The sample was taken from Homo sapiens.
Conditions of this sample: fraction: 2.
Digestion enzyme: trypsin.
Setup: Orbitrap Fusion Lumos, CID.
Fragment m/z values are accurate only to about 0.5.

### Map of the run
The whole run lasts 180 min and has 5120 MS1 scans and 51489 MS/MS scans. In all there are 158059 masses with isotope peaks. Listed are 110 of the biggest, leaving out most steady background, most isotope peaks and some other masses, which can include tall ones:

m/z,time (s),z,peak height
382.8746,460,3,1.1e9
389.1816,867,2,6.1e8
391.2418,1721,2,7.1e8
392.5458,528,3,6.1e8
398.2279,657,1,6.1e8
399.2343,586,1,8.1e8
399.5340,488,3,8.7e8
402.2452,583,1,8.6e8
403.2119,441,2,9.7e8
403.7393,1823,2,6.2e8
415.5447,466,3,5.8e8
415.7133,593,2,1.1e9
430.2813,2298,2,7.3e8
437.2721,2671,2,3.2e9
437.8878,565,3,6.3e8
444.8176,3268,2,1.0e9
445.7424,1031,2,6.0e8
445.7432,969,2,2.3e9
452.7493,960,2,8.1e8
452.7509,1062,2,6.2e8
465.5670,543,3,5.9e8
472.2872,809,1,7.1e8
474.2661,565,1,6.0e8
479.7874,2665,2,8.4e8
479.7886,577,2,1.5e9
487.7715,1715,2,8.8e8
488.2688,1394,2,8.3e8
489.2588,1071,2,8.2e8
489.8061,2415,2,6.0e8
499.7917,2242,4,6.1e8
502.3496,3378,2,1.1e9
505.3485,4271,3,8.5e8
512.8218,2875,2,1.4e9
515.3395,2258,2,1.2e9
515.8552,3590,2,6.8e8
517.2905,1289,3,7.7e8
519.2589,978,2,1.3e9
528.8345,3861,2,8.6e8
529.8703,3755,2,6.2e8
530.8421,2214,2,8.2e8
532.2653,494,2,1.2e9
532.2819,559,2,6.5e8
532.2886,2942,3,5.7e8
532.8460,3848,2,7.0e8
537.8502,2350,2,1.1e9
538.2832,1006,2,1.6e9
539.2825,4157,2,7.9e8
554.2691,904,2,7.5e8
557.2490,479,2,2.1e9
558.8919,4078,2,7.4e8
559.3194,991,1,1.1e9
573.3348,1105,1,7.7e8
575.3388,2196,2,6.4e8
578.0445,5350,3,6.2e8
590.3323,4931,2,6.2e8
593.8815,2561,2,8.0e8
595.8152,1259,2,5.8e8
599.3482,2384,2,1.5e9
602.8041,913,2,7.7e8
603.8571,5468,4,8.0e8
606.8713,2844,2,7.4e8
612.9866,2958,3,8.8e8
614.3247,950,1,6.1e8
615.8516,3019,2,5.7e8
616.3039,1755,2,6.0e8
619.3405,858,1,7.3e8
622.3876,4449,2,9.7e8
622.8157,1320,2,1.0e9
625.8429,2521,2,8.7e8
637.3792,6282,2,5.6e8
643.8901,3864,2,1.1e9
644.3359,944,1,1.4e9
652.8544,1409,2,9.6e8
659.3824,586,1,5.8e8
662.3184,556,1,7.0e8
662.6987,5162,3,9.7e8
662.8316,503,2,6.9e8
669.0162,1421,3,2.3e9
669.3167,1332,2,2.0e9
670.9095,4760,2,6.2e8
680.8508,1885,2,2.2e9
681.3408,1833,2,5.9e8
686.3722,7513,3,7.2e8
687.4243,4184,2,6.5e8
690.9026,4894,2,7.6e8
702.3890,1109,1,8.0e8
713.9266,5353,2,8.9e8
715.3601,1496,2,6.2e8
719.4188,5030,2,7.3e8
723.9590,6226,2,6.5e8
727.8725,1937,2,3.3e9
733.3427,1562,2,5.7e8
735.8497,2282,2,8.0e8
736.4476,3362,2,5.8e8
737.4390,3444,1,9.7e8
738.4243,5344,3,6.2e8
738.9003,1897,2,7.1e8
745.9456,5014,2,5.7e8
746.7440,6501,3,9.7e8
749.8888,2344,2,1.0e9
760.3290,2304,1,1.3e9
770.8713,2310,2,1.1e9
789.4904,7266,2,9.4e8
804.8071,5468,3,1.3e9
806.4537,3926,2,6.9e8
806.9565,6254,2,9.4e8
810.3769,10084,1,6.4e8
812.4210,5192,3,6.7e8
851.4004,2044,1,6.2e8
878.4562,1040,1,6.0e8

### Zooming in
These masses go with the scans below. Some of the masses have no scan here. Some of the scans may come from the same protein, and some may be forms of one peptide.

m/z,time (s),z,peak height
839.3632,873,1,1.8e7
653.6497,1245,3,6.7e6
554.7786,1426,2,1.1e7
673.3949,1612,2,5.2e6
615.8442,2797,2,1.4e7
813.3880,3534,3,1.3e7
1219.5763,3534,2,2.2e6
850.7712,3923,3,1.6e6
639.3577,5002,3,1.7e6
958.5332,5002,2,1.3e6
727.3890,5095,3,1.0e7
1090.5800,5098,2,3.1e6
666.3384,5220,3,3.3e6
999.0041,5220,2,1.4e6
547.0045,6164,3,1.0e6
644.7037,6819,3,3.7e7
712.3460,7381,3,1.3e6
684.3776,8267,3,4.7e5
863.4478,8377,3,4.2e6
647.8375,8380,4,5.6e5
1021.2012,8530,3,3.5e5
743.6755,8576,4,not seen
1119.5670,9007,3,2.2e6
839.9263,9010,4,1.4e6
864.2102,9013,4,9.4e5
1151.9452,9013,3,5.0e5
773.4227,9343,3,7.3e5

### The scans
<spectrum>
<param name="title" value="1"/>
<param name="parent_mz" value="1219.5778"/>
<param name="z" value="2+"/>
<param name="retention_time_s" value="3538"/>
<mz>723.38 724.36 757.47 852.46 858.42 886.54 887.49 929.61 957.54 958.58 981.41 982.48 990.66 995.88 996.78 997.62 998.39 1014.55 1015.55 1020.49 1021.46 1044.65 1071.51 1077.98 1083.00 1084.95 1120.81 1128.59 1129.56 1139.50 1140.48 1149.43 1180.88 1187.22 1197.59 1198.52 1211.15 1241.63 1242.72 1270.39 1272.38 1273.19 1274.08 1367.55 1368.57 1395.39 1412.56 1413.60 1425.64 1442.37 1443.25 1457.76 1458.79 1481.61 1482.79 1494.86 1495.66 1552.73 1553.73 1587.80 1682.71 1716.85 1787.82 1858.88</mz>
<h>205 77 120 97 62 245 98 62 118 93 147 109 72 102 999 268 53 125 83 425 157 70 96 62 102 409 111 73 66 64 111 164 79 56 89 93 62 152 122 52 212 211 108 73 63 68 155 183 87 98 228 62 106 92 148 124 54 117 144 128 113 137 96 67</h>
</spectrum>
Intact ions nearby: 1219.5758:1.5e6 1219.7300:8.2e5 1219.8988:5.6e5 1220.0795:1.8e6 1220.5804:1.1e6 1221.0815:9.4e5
Proposed peptides: {"(ac)-VEK(tmt)EEAGGGISEEEAAQYDR": "99%"}
Source protein: SUMO-activating enzyme subunit 1 (SAE1, Q9UBE0)
Peaks accounted for: 723.38 is y6; 724.36 is y6 isotope; 757.47 is b4; 852.46 is y7; 886.54 is b5; 887.49 is b5 isotope; 957.54 is b6; 981.41 is y8; 982.48 is y8 isotope; 1014.55 is b7; 1015.55 is b7 isotope; 1071.51 is b8; 1084.95 is y18++; 1128.59 is b9; 1197.59 is y10; 1241.63 is b10; 1242.72 is b10 isotope; 1367.55 is y12; 1368.57 is y12 isotope; 1457.76 is b12; 1481.61 is y14; 1552.73 is y15

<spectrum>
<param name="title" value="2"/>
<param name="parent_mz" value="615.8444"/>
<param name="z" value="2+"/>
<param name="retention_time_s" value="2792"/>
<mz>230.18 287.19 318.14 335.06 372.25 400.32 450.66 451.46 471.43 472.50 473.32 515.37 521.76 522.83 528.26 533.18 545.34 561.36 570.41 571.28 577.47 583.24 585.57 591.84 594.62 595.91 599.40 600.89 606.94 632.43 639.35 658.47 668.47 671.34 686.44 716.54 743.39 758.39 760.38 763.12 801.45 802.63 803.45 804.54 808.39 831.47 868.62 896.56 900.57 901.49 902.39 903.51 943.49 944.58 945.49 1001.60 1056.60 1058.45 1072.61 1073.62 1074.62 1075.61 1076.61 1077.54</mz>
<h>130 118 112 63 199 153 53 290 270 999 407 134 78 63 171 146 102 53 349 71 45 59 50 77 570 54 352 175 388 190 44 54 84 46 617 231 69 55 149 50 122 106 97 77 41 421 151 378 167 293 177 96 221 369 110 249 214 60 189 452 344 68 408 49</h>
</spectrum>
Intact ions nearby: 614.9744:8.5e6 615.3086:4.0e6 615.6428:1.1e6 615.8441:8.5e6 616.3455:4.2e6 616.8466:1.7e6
Proposed peptides: {"(tmt)-GLAQSPLC(cam)R": "99%"}
Source protein: Leucine-rich repeat-containing protein 58 (LRRC58, Q96CX6)
Peaks accounted for: 287.19 is b1; 318.14 is y2-NH3; 335.06 is y2; 372.25 is a2; 400.32 is b2; 471.43 is b3; 528.26 is y4-NH3; 545.34 is y4; 599.40 is b4; 606.94 is precursor-H2O++; 632.43 is y5; 658.47 is a5; 668.47 is b5-H2O; 686.44 is b5; 743.39 is y6-NH3; 760.38 is y6; 831.47 is y7; 868.62 is a7; 896.56 is b7; 944.58 is y8; 945.49 is y8 isotope; 1056.60 is b8

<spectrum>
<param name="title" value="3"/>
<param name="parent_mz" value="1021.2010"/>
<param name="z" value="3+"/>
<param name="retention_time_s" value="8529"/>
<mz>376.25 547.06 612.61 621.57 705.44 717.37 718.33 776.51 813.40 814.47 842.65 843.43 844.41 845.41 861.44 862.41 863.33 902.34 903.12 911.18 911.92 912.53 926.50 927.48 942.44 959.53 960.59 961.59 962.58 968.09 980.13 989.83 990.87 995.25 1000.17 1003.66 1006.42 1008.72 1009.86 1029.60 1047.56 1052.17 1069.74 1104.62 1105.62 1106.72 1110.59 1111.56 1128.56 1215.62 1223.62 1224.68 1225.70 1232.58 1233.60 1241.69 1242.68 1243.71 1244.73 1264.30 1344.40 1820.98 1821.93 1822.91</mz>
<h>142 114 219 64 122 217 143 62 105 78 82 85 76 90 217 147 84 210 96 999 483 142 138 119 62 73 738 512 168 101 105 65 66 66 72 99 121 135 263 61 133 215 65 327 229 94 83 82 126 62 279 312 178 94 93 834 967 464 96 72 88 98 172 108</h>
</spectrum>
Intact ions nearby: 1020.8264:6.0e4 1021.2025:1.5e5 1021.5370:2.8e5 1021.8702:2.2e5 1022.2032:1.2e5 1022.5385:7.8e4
Proposed peptides: {"(tmt)-YSFWLTTIPEQSFQGSPSADTLK(tmt)": "99%"}
Source protein: Collagen alpha-2(IV) chain (COL4A2, P08572)
Peaks accounted for: 376.25 is y1; 621.57 is b8++; 705.44 is y4; 776.51 is y5; 813.40 is b4; 845.41 is y6-H2O; 911.18 is y15++; 926.50 is b5; 942.44 is y7-H2O; 960.59 is y7; 961.59 is y7 isotope; 1029.60 is y8-H2O; 1047.56 is y8; 1104.62 is y9; 1105.62 is y9 isotope; 1110.59 is b7-H2O; 1128.56 is b7; 1215.62 is y10-NH3; 1223.62 is b8-H2O; 1232.58 is y10; 1241.69 is b8; 1820.98 is y15

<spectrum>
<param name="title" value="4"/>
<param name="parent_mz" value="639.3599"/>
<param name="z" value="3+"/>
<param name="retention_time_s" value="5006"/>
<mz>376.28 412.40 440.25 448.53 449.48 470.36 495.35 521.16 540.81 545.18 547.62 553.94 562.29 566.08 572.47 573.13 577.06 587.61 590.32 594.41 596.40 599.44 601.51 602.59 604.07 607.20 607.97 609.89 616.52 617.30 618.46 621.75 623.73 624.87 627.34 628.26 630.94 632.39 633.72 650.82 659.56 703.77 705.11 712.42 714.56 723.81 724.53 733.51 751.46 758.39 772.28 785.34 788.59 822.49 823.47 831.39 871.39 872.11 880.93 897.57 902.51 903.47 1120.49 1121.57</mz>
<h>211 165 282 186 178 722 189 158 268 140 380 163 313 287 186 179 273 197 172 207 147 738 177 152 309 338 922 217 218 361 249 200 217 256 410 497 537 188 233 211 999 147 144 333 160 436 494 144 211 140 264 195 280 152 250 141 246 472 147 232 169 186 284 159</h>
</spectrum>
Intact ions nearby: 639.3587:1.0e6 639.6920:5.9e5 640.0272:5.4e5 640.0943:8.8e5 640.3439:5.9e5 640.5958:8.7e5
Proposed peptides: {"(tmt)-SSISALNSSQLEPVVR": "90%"}
Source protein: Dedicator of cytokinesis protein 7 (DOCK7, Q96N67)
Peaks accounted for: 376.28 is a2; 470.36 is y4; 495.35 is b8++; 599.44 is y5; 621.75 is y11++; 633.72 is precursor-H2O+++; 659.56 is b11++; 712.42 is y6; 723.81 is b12++; 788.59 is b6; 823.47 is y7-NH3; 902.51 is b7

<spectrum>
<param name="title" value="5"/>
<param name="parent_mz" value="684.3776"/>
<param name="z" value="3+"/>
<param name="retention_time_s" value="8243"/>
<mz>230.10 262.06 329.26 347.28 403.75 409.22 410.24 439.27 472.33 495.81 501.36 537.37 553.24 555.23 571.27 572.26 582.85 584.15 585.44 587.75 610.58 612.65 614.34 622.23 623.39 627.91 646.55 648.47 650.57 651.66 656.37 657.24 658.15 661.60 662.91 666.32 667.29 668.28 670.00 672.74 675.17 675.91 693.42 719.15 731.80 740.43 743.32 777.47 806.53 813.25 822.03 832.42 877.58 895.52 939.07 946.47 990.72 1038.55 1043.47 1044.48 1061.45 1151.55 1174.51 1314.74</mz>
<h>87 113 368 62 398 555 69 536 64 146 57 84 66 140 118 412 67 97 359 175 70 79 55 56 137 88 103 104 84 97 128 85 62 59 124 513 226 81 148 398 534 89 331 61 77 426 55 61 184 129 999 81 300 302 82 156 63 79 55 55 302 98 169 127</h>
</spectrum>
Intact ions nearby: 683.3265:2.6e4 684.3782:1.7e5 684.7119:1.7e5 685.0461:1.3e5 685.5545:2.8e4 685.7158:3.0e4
Proposed peptides: {"(tmt)-VPPGLLALDNM(ox)LYFSR": "99%"}
Source protein: Engulfment and cell motility protein 3 (ELMO3, Q96BJ8)
Peaks accounted for: 262.06 is y2; 329.26 is b1; 347.28 is b5++; 403.75 is b6++; 409.22 is y3; 410.24 is y3 isotope; 439.27 is b7++; 495.81 is b8++; 553.24 is b9++; 555.23 is y4-NH3; 572.26 is y4; 587.75 is y9++; 610.58 is b10++; 614.34 is y10-H2O++; 623.39 is y10++; 675.17 is b11-H2O++; 693.42 is b5; 740.43 is b12++; 806.53 is b6; 813.25 is y14++ or b13-H2O++; 822.03 is b13++; 832.42 is y6; 877.58 is b7; 895.52 is b14++; 939.07 is b15++; 946.47 is y7; 990.72 is b8; 1043.47 is y8-H2O; 1061.45 is y8; 1174.51 is y9

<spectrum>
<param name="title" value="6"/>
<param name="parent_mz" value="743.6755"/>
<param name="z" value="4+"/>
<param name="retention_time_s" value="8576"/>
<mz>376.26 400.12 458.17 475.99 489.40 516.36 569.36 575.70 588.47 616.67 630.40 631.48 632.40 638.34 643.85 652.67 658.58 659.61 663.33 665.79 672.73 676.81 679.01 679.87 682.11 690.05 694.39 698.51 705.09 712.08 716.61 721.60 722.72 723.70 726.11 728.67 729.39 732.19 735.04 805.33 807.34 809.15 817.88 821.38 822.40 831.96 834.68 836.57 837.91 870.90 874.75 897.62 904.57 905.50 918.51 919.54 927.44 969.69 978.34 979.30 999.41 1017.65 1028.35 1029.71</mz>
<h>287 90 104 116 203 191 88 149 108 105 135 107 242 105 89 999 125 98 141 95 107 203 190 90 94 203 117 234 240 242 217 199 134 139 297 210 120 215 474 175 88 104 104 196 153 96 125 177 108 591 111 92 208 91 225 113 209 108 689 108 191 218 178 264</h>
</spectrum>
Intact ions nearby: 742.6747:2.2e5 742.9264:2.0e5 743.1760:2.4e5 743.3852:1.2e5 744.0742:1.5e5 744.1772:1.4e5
Proposed peptides: not identified

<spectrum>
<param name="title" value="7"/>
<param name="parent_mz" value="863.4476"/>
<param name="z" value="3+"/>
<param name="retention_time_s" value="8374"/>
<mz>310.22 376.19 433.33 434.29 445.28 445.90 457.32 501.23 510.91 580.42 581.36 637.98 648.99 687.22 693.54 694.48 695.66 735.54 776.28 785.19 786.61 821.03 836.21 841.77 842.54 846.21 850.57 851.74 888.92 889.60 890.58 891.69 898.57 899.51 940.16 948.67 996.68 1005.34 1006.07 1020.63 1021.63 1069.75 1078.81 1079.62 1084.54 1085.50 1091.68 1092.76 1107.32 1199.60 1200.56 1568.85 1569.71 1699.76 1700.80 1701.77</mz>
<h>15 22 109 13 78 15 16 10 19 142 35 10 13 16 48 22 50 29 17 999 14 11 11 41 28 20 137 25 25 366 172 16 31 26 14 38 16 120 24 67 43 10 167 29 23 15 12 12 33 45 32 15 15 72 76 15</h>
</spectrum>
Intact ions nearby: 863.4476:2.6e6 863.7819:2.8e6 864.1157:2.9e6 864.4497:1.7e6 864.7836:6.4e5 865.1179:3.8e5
Proposed peptides: {"(tmt)-VQFMYGEDPSNAMPVIFGK(tmt)": "99%"}
Source protein: Dedicator of cytokinesis protein 7 (DOCK7, Q96N67)
Peaks accounted for: 376.19 is y1; 433.33 is y2; 434.29 is y2 isotope; 445.28 is y6++; 457.32 is b2; 580.42 is y3; 581.36 is y3 isotope; 693.54 is y4; 694.48 is y4 isotope; 695.66 is y11++; 735.54 is b4; 785.19 is b12++; 846.21 is y14++; 850.57 is b13++; 889.60 is y6; 890.58 is y6 isotope; 898.57 is b5; 948.67 is b15++; 1005.34 is b16++; 1020.63 is y7; 1021.63 is y7 isotope; 1078.81 is b17++; 1084.54 is b7; 1085.50 is b7 isotope; 1091.68 is y8; 1107.32 is b18++; 1199.60 is b8; 1200.56 is b8 isotope; 1568.85 is b12; 1569.71 is b12 isotope; 1699.76 is b13; 1700.80 is b13 isotope

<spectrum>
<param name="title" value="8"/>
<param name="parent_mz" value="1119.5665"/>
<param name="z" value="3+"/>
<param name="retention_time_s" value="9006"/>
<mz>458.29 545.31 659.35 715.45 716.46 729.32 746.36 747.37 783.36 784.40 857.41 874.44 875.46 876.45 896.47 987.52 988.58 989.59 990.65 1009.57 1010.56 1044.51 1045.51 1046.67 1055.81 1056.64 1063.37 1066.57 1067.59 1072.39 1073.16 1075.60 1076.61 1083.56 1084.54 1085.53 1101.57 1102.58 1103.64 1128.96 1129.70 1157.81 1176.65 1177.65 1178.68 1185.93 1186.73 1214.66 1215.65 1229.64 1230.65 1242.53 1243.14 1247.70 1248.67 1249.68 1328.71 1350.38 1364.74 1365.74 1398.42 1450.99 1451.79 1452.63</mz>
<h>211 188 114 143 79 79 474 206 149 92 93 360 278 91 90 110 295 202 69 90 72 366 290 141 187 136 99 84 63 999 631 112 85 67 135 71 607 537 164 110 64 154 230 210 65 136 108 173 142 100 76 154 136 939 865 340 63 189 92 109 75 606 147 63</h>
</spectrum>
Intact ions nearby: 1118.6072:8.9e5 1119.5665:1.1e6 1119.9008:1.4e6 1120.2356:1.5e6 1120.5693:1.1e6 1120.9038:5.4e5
Proposed peptides: {"(tmt)-N(deam)GSILC(cam)LSTAPDLEAEQLLGGLQSNSPEGR": "95%"}
Source protein: Engulfment and cell motility protein 3 (ELMO3, Q96BJ8)
Peaks accounted for: 458.29 is y4; 545.31 is y5; 659.35 is y6; 715.45 is b5; 716.46 is b5 isotope; 729.32 is y7-NH3; 746.36 is y7; 747.37 is y7 isotope; 857.41 is y8-NH3 or b6-H2O; 874.44 is y8; 987.52 is y9; 988.58 is b7; 989.59 is b7 isotope; 1044.51 is y10; 1045.51 is y10 isotope; 1055.81 is y20++; 1072.39 is b18++; 1075.60 is b8; 1076.61 is b8 isotope; 1083.56 is y11-H2O; 1084.54 is y11-NH3; 1085.53 is y11-NH3 isotope; 1101.57 is y11; 1102.58 is y11 isotope; 1128.96 is b19++; 1176.65 is b9; 1177.65 is b9 isotope; 1185.93 is b21++; 1214.66 is y12; 1215.65 is y12 isotope; 1229.64 is b10-H2O; 1247.70 is b10; 1248.67 is b10 isotope

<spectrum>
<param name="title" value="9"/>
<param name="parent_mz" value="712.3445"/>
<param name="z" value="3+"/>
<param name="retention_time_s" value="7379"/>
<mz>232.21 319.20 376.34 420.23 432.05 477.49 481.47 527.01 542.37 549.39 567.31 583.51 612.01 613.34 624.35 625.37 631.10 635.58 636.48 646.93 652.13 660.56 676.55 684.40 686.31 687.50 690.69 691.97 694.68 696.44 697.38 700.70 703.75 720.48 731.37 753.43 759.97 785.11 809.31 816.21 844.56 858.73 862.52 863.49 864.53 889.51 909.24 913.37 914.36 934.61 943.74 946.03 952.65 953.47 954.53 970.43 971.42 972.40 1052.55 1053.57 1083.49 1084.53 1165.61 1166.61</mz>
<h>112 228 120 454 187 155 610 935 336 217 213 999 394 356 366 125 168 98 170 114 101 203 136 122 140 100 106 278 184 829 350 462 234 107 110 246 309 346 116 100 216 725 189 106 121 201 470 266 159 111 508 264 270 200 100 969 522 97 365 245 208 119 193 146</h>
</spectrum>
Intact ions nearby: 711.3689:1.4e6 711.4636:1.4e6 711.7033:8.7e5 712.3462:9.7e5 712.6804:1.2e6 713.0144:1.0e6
Proposed peptides: {"(tmt)-FTAFPC(cam)VLGC(cam)EGFTSGR": "99%"}
Source protein: E3 ubiquitin-protein ligase TRIM38 (TRIM38, O00635)
Peaks accounted for: 232.21 is y2; 319.20 is y3; 420.23 is y4; 542.37 is y10++; 549.39 is b3; 567.31 is y5; 583.51 is b8++; 612.01 is b9++; 624.35 is y6; 625.37 is y6 isotope; 691.97 is b10++; 696.44 is b4; 697.38 is b4 isotope; 720.48 is y13++; 753.43 is y7; 785.11 is b12++; 858.73 is b13++; 909.24 is b14++; 913.37 is y8; 914.36 is y8 isotope; 943.74 is b15-H2O++; 952.65 is b15++; 970.43 is y9; 971.42 is y9 isotope; 1052.55 is b7; 1053.57 is b7 isotope; 1083.49 is y10; 1084.53 is y10 isotope; 1165.61 is b8; 1166.61 is b8 isotope

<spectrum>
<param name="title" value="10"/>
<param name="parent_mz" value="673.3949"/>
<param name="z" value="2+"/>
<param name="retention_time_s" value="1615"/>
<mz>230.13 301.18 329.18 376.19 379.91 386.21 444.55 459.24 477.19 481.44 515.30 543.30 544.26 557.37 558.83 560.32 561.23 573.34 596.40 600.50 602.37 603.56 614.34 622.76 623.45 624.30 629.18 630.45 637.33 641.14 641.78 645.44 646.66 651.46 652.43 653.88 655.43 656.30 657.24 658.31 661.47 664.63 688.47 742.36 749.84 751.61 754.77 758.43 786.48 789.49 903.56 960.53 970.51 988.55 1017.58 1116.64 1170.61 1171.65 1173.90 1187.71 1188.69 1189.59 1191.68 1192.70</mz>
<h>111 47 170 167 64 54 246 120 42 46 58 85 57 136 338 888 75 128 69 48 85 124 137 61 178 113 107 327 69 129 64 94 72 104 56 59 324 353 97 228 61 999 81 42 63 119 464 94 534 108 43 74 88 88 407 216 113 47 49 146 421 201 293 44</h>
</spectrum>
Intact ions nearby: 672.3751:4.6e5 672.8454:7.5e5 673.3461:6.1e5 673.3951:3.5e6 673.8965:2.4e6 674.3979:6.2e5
Proposed peptides: {"(tmt)-VGGNTQPSK(tmt)": "99%"}
Source protein: Ubiquitin carboxyl-terminal hydrolase 1 (USP1, O94782)
Peaks accounted for: 301.18 is a1; 329.18 is b1; 376.19 is y1; 386.21 is b2; 543.30 is y3-NH3; 557.37 is b4; 560.32 is y3; 561.23 is y3 isotope; 658.31 is b5; 664.63 is precursor-H2O++; 688.47 is y4; 758.43 is a6; 786.48 is b6; 789.49 is y5; 903.56 is y6; 960.53 is y7; 970.51 is b8; 1017.58 is y8

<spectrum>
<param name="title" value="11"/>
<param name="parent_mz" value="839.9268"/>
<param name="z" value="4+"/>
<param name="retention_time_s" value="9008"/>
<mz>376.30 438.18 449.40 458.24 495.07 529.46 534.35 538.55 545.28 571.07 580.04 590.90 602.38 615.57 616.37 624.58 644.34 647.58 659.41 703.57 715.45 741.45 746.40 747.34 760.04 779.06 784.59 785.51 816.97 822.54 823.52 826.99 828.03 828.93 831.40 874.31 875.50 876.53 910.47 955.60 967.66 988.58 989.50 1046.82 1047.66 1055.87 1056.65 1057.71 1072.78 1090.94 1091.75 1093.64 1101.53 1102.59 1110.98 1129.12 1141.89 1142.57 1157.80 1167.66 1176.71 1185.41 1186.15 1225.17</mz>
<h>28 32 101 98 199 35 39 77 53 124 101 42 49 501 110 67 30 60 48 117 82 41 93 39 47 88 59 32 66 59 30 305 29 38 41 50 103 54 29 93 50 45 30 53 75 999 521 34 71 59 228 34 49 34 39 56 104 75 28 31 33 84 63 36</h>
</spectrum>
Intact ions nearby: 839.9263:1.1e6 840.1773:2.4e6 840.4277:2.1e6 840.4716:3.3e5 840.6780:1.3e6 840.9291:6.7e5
The same neutral mass as scan 8, at another charge and at about the same time. Shared peaks include scan 8's b7, y4, y5, y6, y7, y8, y11 and y20++.
Proposed peptides: {"(tmt)-N(deam)GSILC(cam)LSTAPDLEAEQLLGGLQSNSPEGR": "85%"}
Source protein: Engulfment and cell motility protein 3 (ELMO3, Q96BJ8)
Peaks accounted for: 458.24 is y4; 545.28 is y5; 602.38 is b4; 659.41 is y6; 715.45 is b5; 746.40 is y7; 747.34 is y7 isotope; 874.31 is y8; 875.50 is b6; 876.53 is b6 isotope; 988.58 is b7; 989.50 is b7 isotope; 1055.87 is y20++; 1101.53 is y11; 1102.59 is y11 isotope; 1141.89 is y22++; 1185.41 is y23++

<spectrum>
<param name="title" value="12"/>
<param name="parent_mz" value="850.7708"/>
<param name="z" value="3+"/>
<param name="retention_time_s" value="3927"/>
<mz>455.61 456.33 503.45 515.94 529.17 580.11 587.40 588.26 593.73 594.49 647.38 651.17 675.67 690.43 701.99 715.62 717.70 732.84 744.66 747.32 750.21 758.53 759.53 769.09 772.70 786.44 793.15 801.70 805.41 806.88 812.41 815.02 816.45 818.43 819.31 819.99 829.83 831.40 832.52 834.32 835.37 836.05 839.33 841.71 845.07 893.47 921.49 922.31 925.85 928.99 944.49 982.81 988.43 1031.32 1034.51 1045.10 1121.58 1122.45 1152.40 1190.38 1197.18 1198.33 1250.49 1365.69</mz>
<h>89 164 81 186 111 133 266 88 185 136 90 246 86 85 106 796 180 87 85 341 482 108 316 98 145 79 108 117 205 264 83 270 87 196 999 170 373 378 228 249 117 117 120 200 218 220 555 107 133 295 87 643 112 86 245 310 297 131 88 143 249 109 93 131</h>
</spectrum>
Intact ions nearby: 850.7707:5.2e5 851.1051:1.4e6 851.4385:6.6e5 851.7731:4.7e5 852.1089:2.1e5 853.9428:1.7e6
Proposed peptides: {"(tmt)-K(tmt)PPEFEGGESLSSGNLC(cam)QR": "99%"}
Source protein: Serine/threonine-protein kinase MARK1 (MARK1, Q9P0L2)
Peaks accounted for: 587.40 is b1; 588.26 is b1 isotope; 690.43 is y5; 715.62 is b9++; 747.32 is y6; 834.32 is y7; 835.37 is y7 isotope; 845.07 is precursor-H2O+++; 893.47 is b13-H2O++ or b4-NH3; 921.49 is y8; 922.31 is y8 isotope; 982.81 is y18++; 1034.51 is y9; 1121.58 is y10; 1122.45 is y10 isotope; 1250.49 is y11

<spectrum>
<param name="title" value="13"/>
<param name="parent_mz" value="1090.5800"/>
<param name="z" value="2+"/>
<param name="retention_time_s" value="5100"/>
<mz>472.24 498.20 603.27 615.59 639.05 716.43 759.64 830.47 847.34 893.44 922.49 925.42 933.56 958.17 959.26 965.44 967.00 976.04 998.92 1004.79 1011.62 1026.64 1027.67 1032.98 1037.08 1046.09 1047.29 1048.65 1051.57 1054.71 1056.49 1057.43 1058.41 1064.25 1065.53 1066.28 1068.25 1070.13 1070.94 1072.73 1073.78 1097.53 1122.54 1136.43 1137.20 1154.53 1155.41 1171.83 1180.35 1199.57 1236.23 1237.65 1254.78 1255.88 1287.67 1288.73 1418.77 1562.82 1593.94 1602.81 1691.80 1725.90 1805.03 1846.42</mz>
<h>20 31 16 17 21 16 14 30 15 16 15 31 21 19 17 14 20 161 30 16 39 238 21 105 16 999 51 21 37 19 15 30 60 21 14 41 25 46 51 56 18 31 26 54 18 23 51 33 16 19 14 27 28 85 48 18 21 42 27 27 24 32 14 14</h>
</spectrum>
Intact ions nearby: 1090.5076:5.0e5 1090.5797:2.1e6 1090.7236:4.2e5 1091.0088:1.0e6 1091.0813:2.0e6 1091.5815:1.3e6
Proposed peptides: {"TGAPQYGSYGTAPVNLNIK(tmt)": "99%"}
Source protein: Pre-mRNA 3'-end-processing factor FIP1 (FIP1L1, Q6UN15)
Peaks accounted for: 716.43 is y4; 830.47 is y5; 925.42 is b9; 976.04 is y16++; 1011.62 is y17++; 1026.64 is y7; 1027.67 is y7 isotope; 1097.53 is y8; 1136.43 is b12-H2O; 1154.53 is b12; 1237.65 is y10-H2O; 1255.88 is y10; 1418.77 is y11; 1562.82 is y13; 1691.80 is b17; 1725.90 is y14

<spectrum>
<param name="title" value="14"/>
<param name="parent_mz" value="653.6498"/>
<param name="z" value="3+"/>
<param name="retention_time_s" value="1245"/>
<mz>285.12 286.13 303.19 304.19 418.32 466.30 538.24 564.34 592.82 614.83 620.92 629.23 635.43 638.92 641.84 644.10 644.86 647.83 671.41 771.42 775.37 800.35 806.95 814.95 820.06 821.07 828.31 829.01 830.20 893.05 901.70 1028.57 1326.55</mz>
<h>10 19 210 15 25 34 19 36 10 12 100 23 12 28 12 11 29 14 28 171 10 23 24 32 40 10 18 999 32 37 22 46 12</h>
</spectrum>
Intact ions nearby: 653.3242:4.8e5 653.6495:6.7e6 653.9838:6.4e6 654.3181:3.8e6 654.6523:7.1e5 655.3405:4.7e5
Proposed peptides: {"(tmt)-TPNEEIDRQNDDQR": "99%"}
Source protein: Dedicator of cytokinesis protein 7 (DOCK7, Q96N67)
Peaks accounted for: 303.19 is y2; 418.32 is y3; 466.30 is y7++; 629.23 is y5-H2O; 644.86 is y10++; 671.41 is b4; 771.42 is b11++; 775.37 is y6; 800.35 is b5; 814.95 is y13++; 820.06 is b12-H2O++; 829.01 is b12++; 893.05 is b13++; 1028.57 is b7

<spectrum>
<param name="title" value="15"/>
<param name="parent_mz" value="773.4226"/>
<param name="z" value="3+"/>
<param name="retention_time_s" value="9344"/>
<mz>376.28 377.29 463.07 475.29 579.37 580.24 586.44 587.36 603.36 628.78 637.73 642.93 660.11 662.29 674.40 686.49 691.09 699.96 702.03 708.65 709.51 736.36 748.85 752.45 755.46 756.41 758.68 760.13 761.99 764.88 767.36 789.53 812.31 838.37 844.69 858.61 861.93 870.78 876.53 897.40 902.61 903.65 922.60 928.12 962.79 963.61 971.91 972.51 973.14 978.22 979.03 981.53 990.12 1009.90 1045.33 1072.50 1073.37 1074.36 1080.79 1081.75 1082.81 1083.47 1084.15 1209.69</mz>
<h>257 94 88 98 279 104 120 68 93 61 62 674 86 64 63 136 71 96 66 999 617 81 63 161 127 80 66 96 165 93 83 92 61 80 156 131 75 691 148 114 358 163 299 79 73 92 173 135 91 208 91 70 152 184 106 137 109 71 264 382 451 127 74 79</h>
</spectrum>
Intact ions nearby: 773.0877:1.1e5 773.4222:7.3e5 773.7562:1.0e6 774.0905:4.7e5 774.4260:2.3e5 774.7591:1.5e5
Proposed peptides: unknown

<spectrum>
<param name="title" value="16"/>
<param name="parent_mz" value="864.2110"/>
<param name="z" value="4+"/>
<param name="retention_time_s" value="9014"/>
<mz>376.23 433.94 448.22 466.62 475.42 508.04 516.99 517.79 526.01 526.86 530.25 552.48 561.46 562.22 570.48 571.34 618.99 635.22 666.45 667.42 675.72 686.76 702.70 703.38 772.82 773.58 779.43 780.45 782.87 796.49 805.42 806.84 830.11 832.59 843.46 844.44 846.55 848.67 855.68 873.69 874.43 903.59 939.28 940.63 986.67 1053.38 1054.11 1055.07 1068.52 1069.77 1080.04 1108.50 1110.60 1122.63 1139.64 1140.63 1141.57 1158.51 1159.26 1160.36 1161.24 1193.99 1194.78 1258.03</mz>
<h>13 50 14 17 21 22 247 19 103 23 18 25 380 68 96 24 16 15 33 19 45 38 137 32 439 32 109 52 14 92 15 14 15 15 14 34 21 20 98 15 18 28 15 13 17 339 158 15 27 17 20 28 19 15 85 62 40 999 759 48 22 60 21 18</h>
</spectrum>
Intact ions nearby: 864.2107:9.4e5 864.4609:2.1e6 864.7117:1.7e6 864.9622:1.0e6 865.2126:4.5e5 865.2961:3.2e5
Proposed peptides: {"(tmt)-SYWLSTTAPLPMMPVAEDEIK(tmt)PYISR": "90%"}
Source protein: Collagen alpha-2(IV) chain (COL4A2, P08572)
Peaks accounted for: 570.48 is b8++; 666.45 is b3; 702.70 is y16+++; 772.82 is y18+++; 779.43 is b4; 780.45 is b4 isotope; 796.49 is y19+++; 903.59 is b14++; 1053.38 is y16++ or b17++; 1068.52 is b7; 1139.64 is b8; 1140.63 is b8 isotope; 1158.51 is y18++; 1193.99 is y19++

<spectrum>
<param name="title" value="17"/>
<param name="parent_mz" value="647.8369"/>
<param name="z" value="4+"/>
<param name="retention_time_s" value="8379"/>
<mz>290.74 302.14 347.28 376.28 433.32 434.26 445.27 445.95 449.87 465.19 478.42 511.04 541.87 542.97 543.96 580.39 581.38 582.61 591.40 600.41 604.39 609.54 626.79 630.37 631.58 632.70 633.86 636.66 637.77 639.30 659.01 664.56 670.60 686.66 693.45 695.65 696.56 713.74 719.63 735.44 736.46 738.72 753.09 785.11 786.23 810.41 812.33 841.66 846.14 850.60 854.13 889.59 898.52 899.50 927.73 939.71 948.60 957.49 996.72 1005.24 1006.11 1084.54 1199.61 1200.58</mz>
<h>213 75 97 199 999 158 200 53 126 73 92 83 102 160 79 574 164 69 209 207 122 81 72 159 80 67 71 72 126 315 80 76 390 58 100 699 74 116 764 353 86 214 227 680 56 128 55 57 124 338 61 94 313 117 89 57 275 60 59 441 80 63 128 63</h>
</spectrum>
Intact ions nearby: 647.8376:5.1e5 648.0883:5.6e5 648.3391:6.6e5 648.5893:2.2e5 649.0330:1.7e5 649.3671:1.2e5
Same neutral mass as scan 7, at another charge and at about the same time. The peaks in common include that scan's y1, y2, y3, y4, y6, y6++, y11++ and y14++.
Proposed peptides: {"(tmt)-VQFMYGEDPSNAMPVIFGK(tmt)": "99%"}
Source protein: Dedicator of cytokinesis protein 7 (DOCK7, Q96N67)
Peaks accounted for: 290.74 is y3++; 347.28 is y4++; 376.28 is y1; 433.32 is y2; 434.26 is y2 isotope; 445.27 is y6++; 449.87 is b5++; 478.42 is b6++; 511.04 is y7++; 542.97 is b7++; 580.39 is y3; 581.38 is y3 isotope; 600.41 is b8++; 604.39 is b3; 693.45 is y4; 695.65 is y11++; 735.44 is b4; 736.46 is b4 isotope; 753.09 is y12++; 785.11 is b12++; 846.14 is y14++; 850.60 is b13++; 889.59 is y6; 898.52 is b5; 899.50 is b5 isotope; 927.73 is y15++; 948.60 is b15++; 1005.24 is b16++; 1084.54 is b7; 1199.61 is b8; 1200.58 is b8 isotope

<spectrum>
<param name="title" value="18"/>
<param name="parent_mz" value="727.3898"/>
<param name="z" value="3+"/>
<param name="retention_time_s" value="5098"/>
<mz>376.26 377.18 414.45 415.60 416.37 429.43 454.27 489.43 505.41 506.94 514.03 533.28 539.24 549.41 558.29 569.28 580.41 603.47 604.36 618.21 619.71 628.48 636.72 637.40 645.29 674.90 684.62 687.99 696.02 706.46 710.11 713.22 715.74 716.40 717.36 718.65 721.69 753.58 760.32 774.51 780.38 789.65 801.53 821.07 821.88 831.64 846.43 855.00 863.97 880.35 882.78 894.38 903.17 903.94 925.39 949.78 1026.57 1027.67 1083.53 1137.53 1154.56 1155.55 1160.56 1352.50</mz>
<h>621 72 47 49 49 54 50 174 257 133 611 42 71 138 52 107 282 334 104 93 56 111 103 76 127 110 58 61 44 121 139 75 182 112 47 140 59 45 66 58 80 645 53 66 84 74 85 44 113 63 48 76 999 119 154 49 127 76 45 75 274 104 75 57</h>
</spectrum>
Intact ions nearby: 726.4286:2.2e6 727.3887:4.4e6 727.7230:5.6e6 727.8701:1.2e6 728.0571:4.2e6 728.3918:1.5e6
Same neutral mass as scan 13, in a different charge state and at about the same time. Recurring here: that scan's b9, b12, y4 and y7.
Proposed peptides: {"TGAPQYGSYGTAPVNLNIK(tmt)": "99%"}
Source protein: Pre-mRNA 3'-end-processing factor FIP1 (FIP1L1, Q6UN15)
Peaks accounted for: 376.26 is y1; 377.18 is y1 isotope; 454.27 is b9-H2O++; 489.43 is y2; 514.03 is y7++; 533.28 is b11-H2O++; 549.41 is y8++; 603.47 is y3; 604.36 is y3 isotope; 618.21 is b6; 628.48 is y10++; 710.11 is y11++; 716.40 is y4; 717.36 is y4 isotope; 753.58 is y12++; 780.38 is b16-H2O++; 789.65 is b16++; 846.43 is b17++; 863.97 is y14++; 903.17 is b18++; 925.39 is b9; 1026.57 is y7; 1027.67 is y7 isotope; 1083.53 is b11; 1154.56 is b12; 1155.55 is b12 isotope

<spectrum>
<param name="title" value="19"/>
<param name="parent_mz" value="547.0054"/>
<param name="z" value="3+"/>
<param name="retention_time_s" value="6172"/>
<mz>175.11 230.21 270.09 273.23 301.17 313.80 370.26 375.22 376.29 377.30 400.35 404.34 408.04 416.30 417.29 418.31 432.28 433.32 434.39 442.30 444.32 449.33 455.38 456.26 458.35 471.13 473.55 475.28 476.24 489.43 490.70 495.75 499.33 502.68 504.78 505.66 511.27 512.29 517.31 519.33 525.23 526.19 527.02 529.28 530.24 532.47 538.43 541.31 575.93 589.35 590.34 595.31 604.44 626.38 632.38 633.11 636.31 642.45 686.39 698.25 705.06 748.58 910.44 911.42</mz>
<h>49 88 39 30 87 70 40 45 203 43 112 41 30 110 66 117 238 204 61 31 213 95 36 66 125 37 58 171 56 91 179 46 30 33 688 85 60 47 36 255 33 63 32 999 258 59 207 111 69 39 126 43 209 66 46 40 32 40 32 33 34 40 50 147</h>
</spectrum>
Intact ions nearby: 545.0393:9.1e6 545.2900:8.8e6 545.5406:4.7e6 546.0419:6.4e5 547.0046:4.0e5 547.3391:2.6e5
Proposed peptides: {"(tmt)-MPEVITIHLK(tmt)": "90%"}
Source protein: Ubiquitin carboxyl-terminal hydrolase 1 (USP1, O94782)
Peaks accounted for: 376.29 is y1; 377.30 is y1 isotope; 400.35 is b5++; 458.35 is b2; 489.43 is y2; 541.31 is precursor-H2O+++; 575.93 is b8++; 626.38 is y3; 632.38 is b9++; 686.39 is b4

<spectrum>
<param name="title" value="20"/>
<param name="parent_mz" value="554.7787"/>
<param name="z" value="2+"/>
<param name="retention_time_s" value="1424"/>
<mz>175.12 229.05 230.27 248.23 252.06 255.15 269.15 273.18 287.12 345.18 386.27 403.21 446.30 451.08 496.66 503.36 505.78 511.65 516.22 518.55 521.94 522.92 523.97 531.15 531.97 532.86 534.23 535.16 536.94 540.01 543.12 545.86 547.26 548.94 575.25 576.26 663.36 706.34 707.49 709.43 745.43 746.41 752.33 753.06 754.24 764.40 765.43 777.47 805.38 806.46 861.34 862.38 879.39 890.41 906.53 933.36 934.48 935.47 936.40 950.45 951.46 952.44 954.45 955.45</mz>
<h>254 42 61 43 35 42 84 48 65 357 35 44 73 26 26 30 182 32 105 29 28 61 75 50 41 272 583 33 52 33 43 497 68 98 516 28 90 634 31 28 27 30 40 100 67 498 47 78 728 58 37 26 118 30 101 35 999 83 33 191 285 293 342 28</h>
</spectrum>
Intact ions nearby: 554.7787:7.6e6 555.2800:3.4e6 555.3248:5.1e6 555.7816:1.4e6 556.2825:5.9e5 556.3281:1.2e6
Proposed peptides: {"(tmt)-DTEMVER": "99%"}
Source protein: Dedicator of cytokinesis protein 7 (DOCK7, Q96N67)
Peaks accounted for: 175.12 is y1; 287.12 is y2-NH3; 345.18 is b1; 386.27 is y3-NH3; 403.21 is y3; 446.30 is b2; 516.22 is y4-H2O; 534.23 is y4; 535.16 is y4 isotope; 545.86 is precursor-H2O++; 547.26 is a3; 575.25 is b3; 576.26 is b3 isotope; 663.36 is y5; 706.34 is b4; 707.49 is b4 isotope; 746.41 is y6-H2O; 764.40 is y6; 765.43 is y6 isotope; 805.38 is b5; 806.46 is b5 isotope; 906.53 is a6; 934.48 is b6; 935.47 is b6 isotope

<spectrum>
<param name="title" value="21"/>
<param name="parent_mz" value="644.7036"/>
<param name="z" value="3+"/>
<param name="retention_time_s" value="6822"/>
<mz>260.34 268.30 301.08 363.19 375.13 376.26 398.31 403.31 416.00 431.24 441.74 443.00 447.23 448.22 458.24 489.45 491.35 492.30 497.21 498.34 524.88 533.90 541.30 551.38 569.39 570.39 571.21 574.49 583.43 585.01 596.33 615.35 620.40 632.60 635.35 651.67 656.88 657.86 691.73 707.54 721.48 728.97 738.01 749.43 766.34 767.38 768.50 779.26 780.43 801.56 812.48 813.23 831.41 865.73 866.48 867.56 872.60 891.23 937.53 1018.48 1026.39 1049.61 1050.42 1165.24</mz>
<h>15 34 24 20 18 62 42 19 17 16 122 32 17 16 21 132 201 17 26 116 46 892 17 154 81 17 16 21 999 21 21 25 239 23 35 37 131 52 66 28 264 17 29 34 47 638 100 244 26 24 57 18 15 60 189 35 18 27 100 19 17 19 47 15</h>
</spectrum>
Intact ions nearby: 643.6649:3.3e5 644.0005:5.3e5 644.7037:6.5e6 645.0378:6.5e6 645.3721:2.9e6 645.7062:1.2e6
Proposed peptides: {"(tmt)-LAHPFSLAVFEDK(tmt)": "99%"}
Source protein: Low-density lipoprotein receptor (LDLR, P01130)
Peaks accounted for: 376.26 is y1; 398.31 is b5++; 441.74 is b6++; 489.45 is b7-H2O++; 491.35 is y2; 492.30 is y2 isotope; 498.34 is b7++; 533.90 is b8++; 551.38 is b3; 569.39 is y8++; 574.49 is b9-H2O++; 583.43 is b9++; 620.40 is y3; 656.88 is b10++; 721.48 is b11++; 749.43 is y4-H2O; 767.38 is y4; 768.50 is y4 isotope; 779.26 is b12++; 866.48 is y5; 867.56 is y5 isotope; 937.53 is y6

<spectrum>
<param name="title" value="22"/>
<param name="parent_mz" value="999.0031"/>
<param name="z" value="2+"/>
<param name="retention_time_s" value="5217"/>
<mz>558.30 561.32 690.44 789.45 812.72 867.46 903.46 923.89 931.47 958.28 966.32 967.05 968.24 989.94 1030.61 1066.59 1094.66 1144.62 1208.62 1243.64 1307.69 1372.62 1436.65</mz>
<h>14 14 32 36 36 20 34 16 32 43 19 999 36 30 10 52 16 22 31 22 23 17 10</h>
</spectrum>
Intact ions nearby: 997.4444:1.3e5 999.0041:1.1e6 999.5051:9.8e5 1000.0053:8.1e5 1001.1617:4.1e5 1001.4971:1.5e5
Proposed peptides: {"(tmt)-SMLEVNYPM(ox)ENGIVR": "90%"}
Source protein: Actin-related protein 2 (ACTR2, P61160)
Peaks accounted for: 558.30 is y5; 561.32 is b3; 690.44 is b4; 789.45 is b5; 903.46 is b6; 931.47 is y8; 989.94 is precursor-H2O++; 1066.59 is b7; 1208.62 is y10; 1307.69 is y11

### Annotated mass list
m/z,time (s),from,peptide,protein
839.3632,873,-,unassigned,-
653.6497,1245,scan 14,(tmt)-TPNEEIDRQNDDQR,DOCK7
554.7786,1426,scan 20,(tmt)-DTEMVER,DOCK7
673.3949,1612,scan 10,(tmt)-VGGNTQPSK(tmt),USP1
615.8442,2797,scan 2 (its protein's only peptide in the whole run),(tmt)-GLAQSPLC(cam)R,LRRC58 (rests on one peptide)
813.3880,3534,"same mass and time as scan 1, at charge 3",(ac)-VEK(tmt)EEAGGGISEEEAAQYDR,SAE1
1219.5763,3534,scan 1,(ac)-VEK(tmt)EEAGGGISEEEAAQYDR,SAE1
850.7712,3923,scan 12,(tmt)-K(tmt)PPEFEGGESLSSGNLC(cam)QR,MARK1
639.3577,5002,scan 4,(tmt)-SSISALNSSQLEPVVR,DOCK7
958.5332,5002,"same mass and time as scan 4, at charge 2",(tmt)-SSISALNSSQLEPVVR,DOCK7
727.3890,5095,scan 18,TGAPQYGSYGTAPVNLNIK(tmt),FIP1L1
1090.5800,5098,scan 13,TGAPQYGSYGTAPVNLNIK(tmt),FIP1L1
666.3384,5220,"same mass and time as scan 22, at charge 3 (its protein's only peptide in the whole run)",(tmt)-SMLEVNYPM(ox)ENGIVR,ACTR2 (rests on one peptide)
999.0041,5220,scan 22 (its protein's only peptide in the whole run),(tmt)-SMLEVNYPM(ox)ENGIVR,ACTR2 (rests on one peptide)
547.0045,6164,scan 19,(tmt)-MPEVITIHLK(tmt),USP1
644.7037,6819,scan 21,(tmt)-LAHPFSLAVFEDK(tmt),LDLR
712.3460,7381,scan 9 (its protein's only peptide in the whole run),(tmt)-FTAFPC(cam)VLGC(cam)EGFTSGR,TRIM38 (rests on one peptide)
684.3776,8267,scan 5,(tmt)-VPPGLLALDNM(ox)LYFSR,ELMO3
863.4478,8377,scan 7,(tmt)-VQFMYGEDPSNAMPVIFGK(tmt),DOCK7
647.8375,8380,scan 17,(tmt)-VQFMYGEDPSNAMPVIFGK(tmt),DOCK7
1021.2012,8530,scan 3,(tmt)-YSFWLTTIPEQSFQGSPSADTLK(tmt),COL4A2
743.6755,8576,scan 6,unassigned,-
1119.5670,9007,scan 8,(tmt)-N(deam)GSILC(cam)LSTAPDLEAEQLLGGLQSNSPEGR,ELMO3
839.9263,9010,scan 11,(tmt)-N(deam)GSILC(cam)LSTAPDLEAEQLLGGLQSNSPEGR,ELMO3
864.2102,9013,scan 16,(tmt)-SYWLSTTAPLPMMPVAEDEIK(tmt)PYISR,COL4A2
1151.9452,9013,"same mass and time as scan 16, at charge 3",(tmt)-SYWLSTTAPLPMMPVAEDEIK(tmt)PYISR,COL4A2
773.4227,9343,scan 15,unassigned,-

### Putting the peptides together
- Scans 3 and 16: 2 peptides of Collagen alpha-2(IV) chain (COL4A2, P08572). These scans cover residues 1564-1589 and 1672-1694 of its 1712 residues.
- Scans 4, 7, 14, 17 and 20: 4 peptides of Dedicator of cytokinesis protein 7 (DOCK7, Q96N67). These scans cover residues 214-227, 587-605, 772-787 and 1063-1069 of its 2140 residues.
- Scans 5, 8 and 11: 2 peptides of Engulfment and cell motility protein 3 (ELMO3, Q96BJ8). These scans cover residues 71-100 and 361-376 of its 720 residues.
- Scans 10 and 19: 2 peptides of Ubiquitin carboxyl-terminal hydrolase 1 (USP1, O94782). These scans cover residues 524-533 and 648-656 of its 785 residues.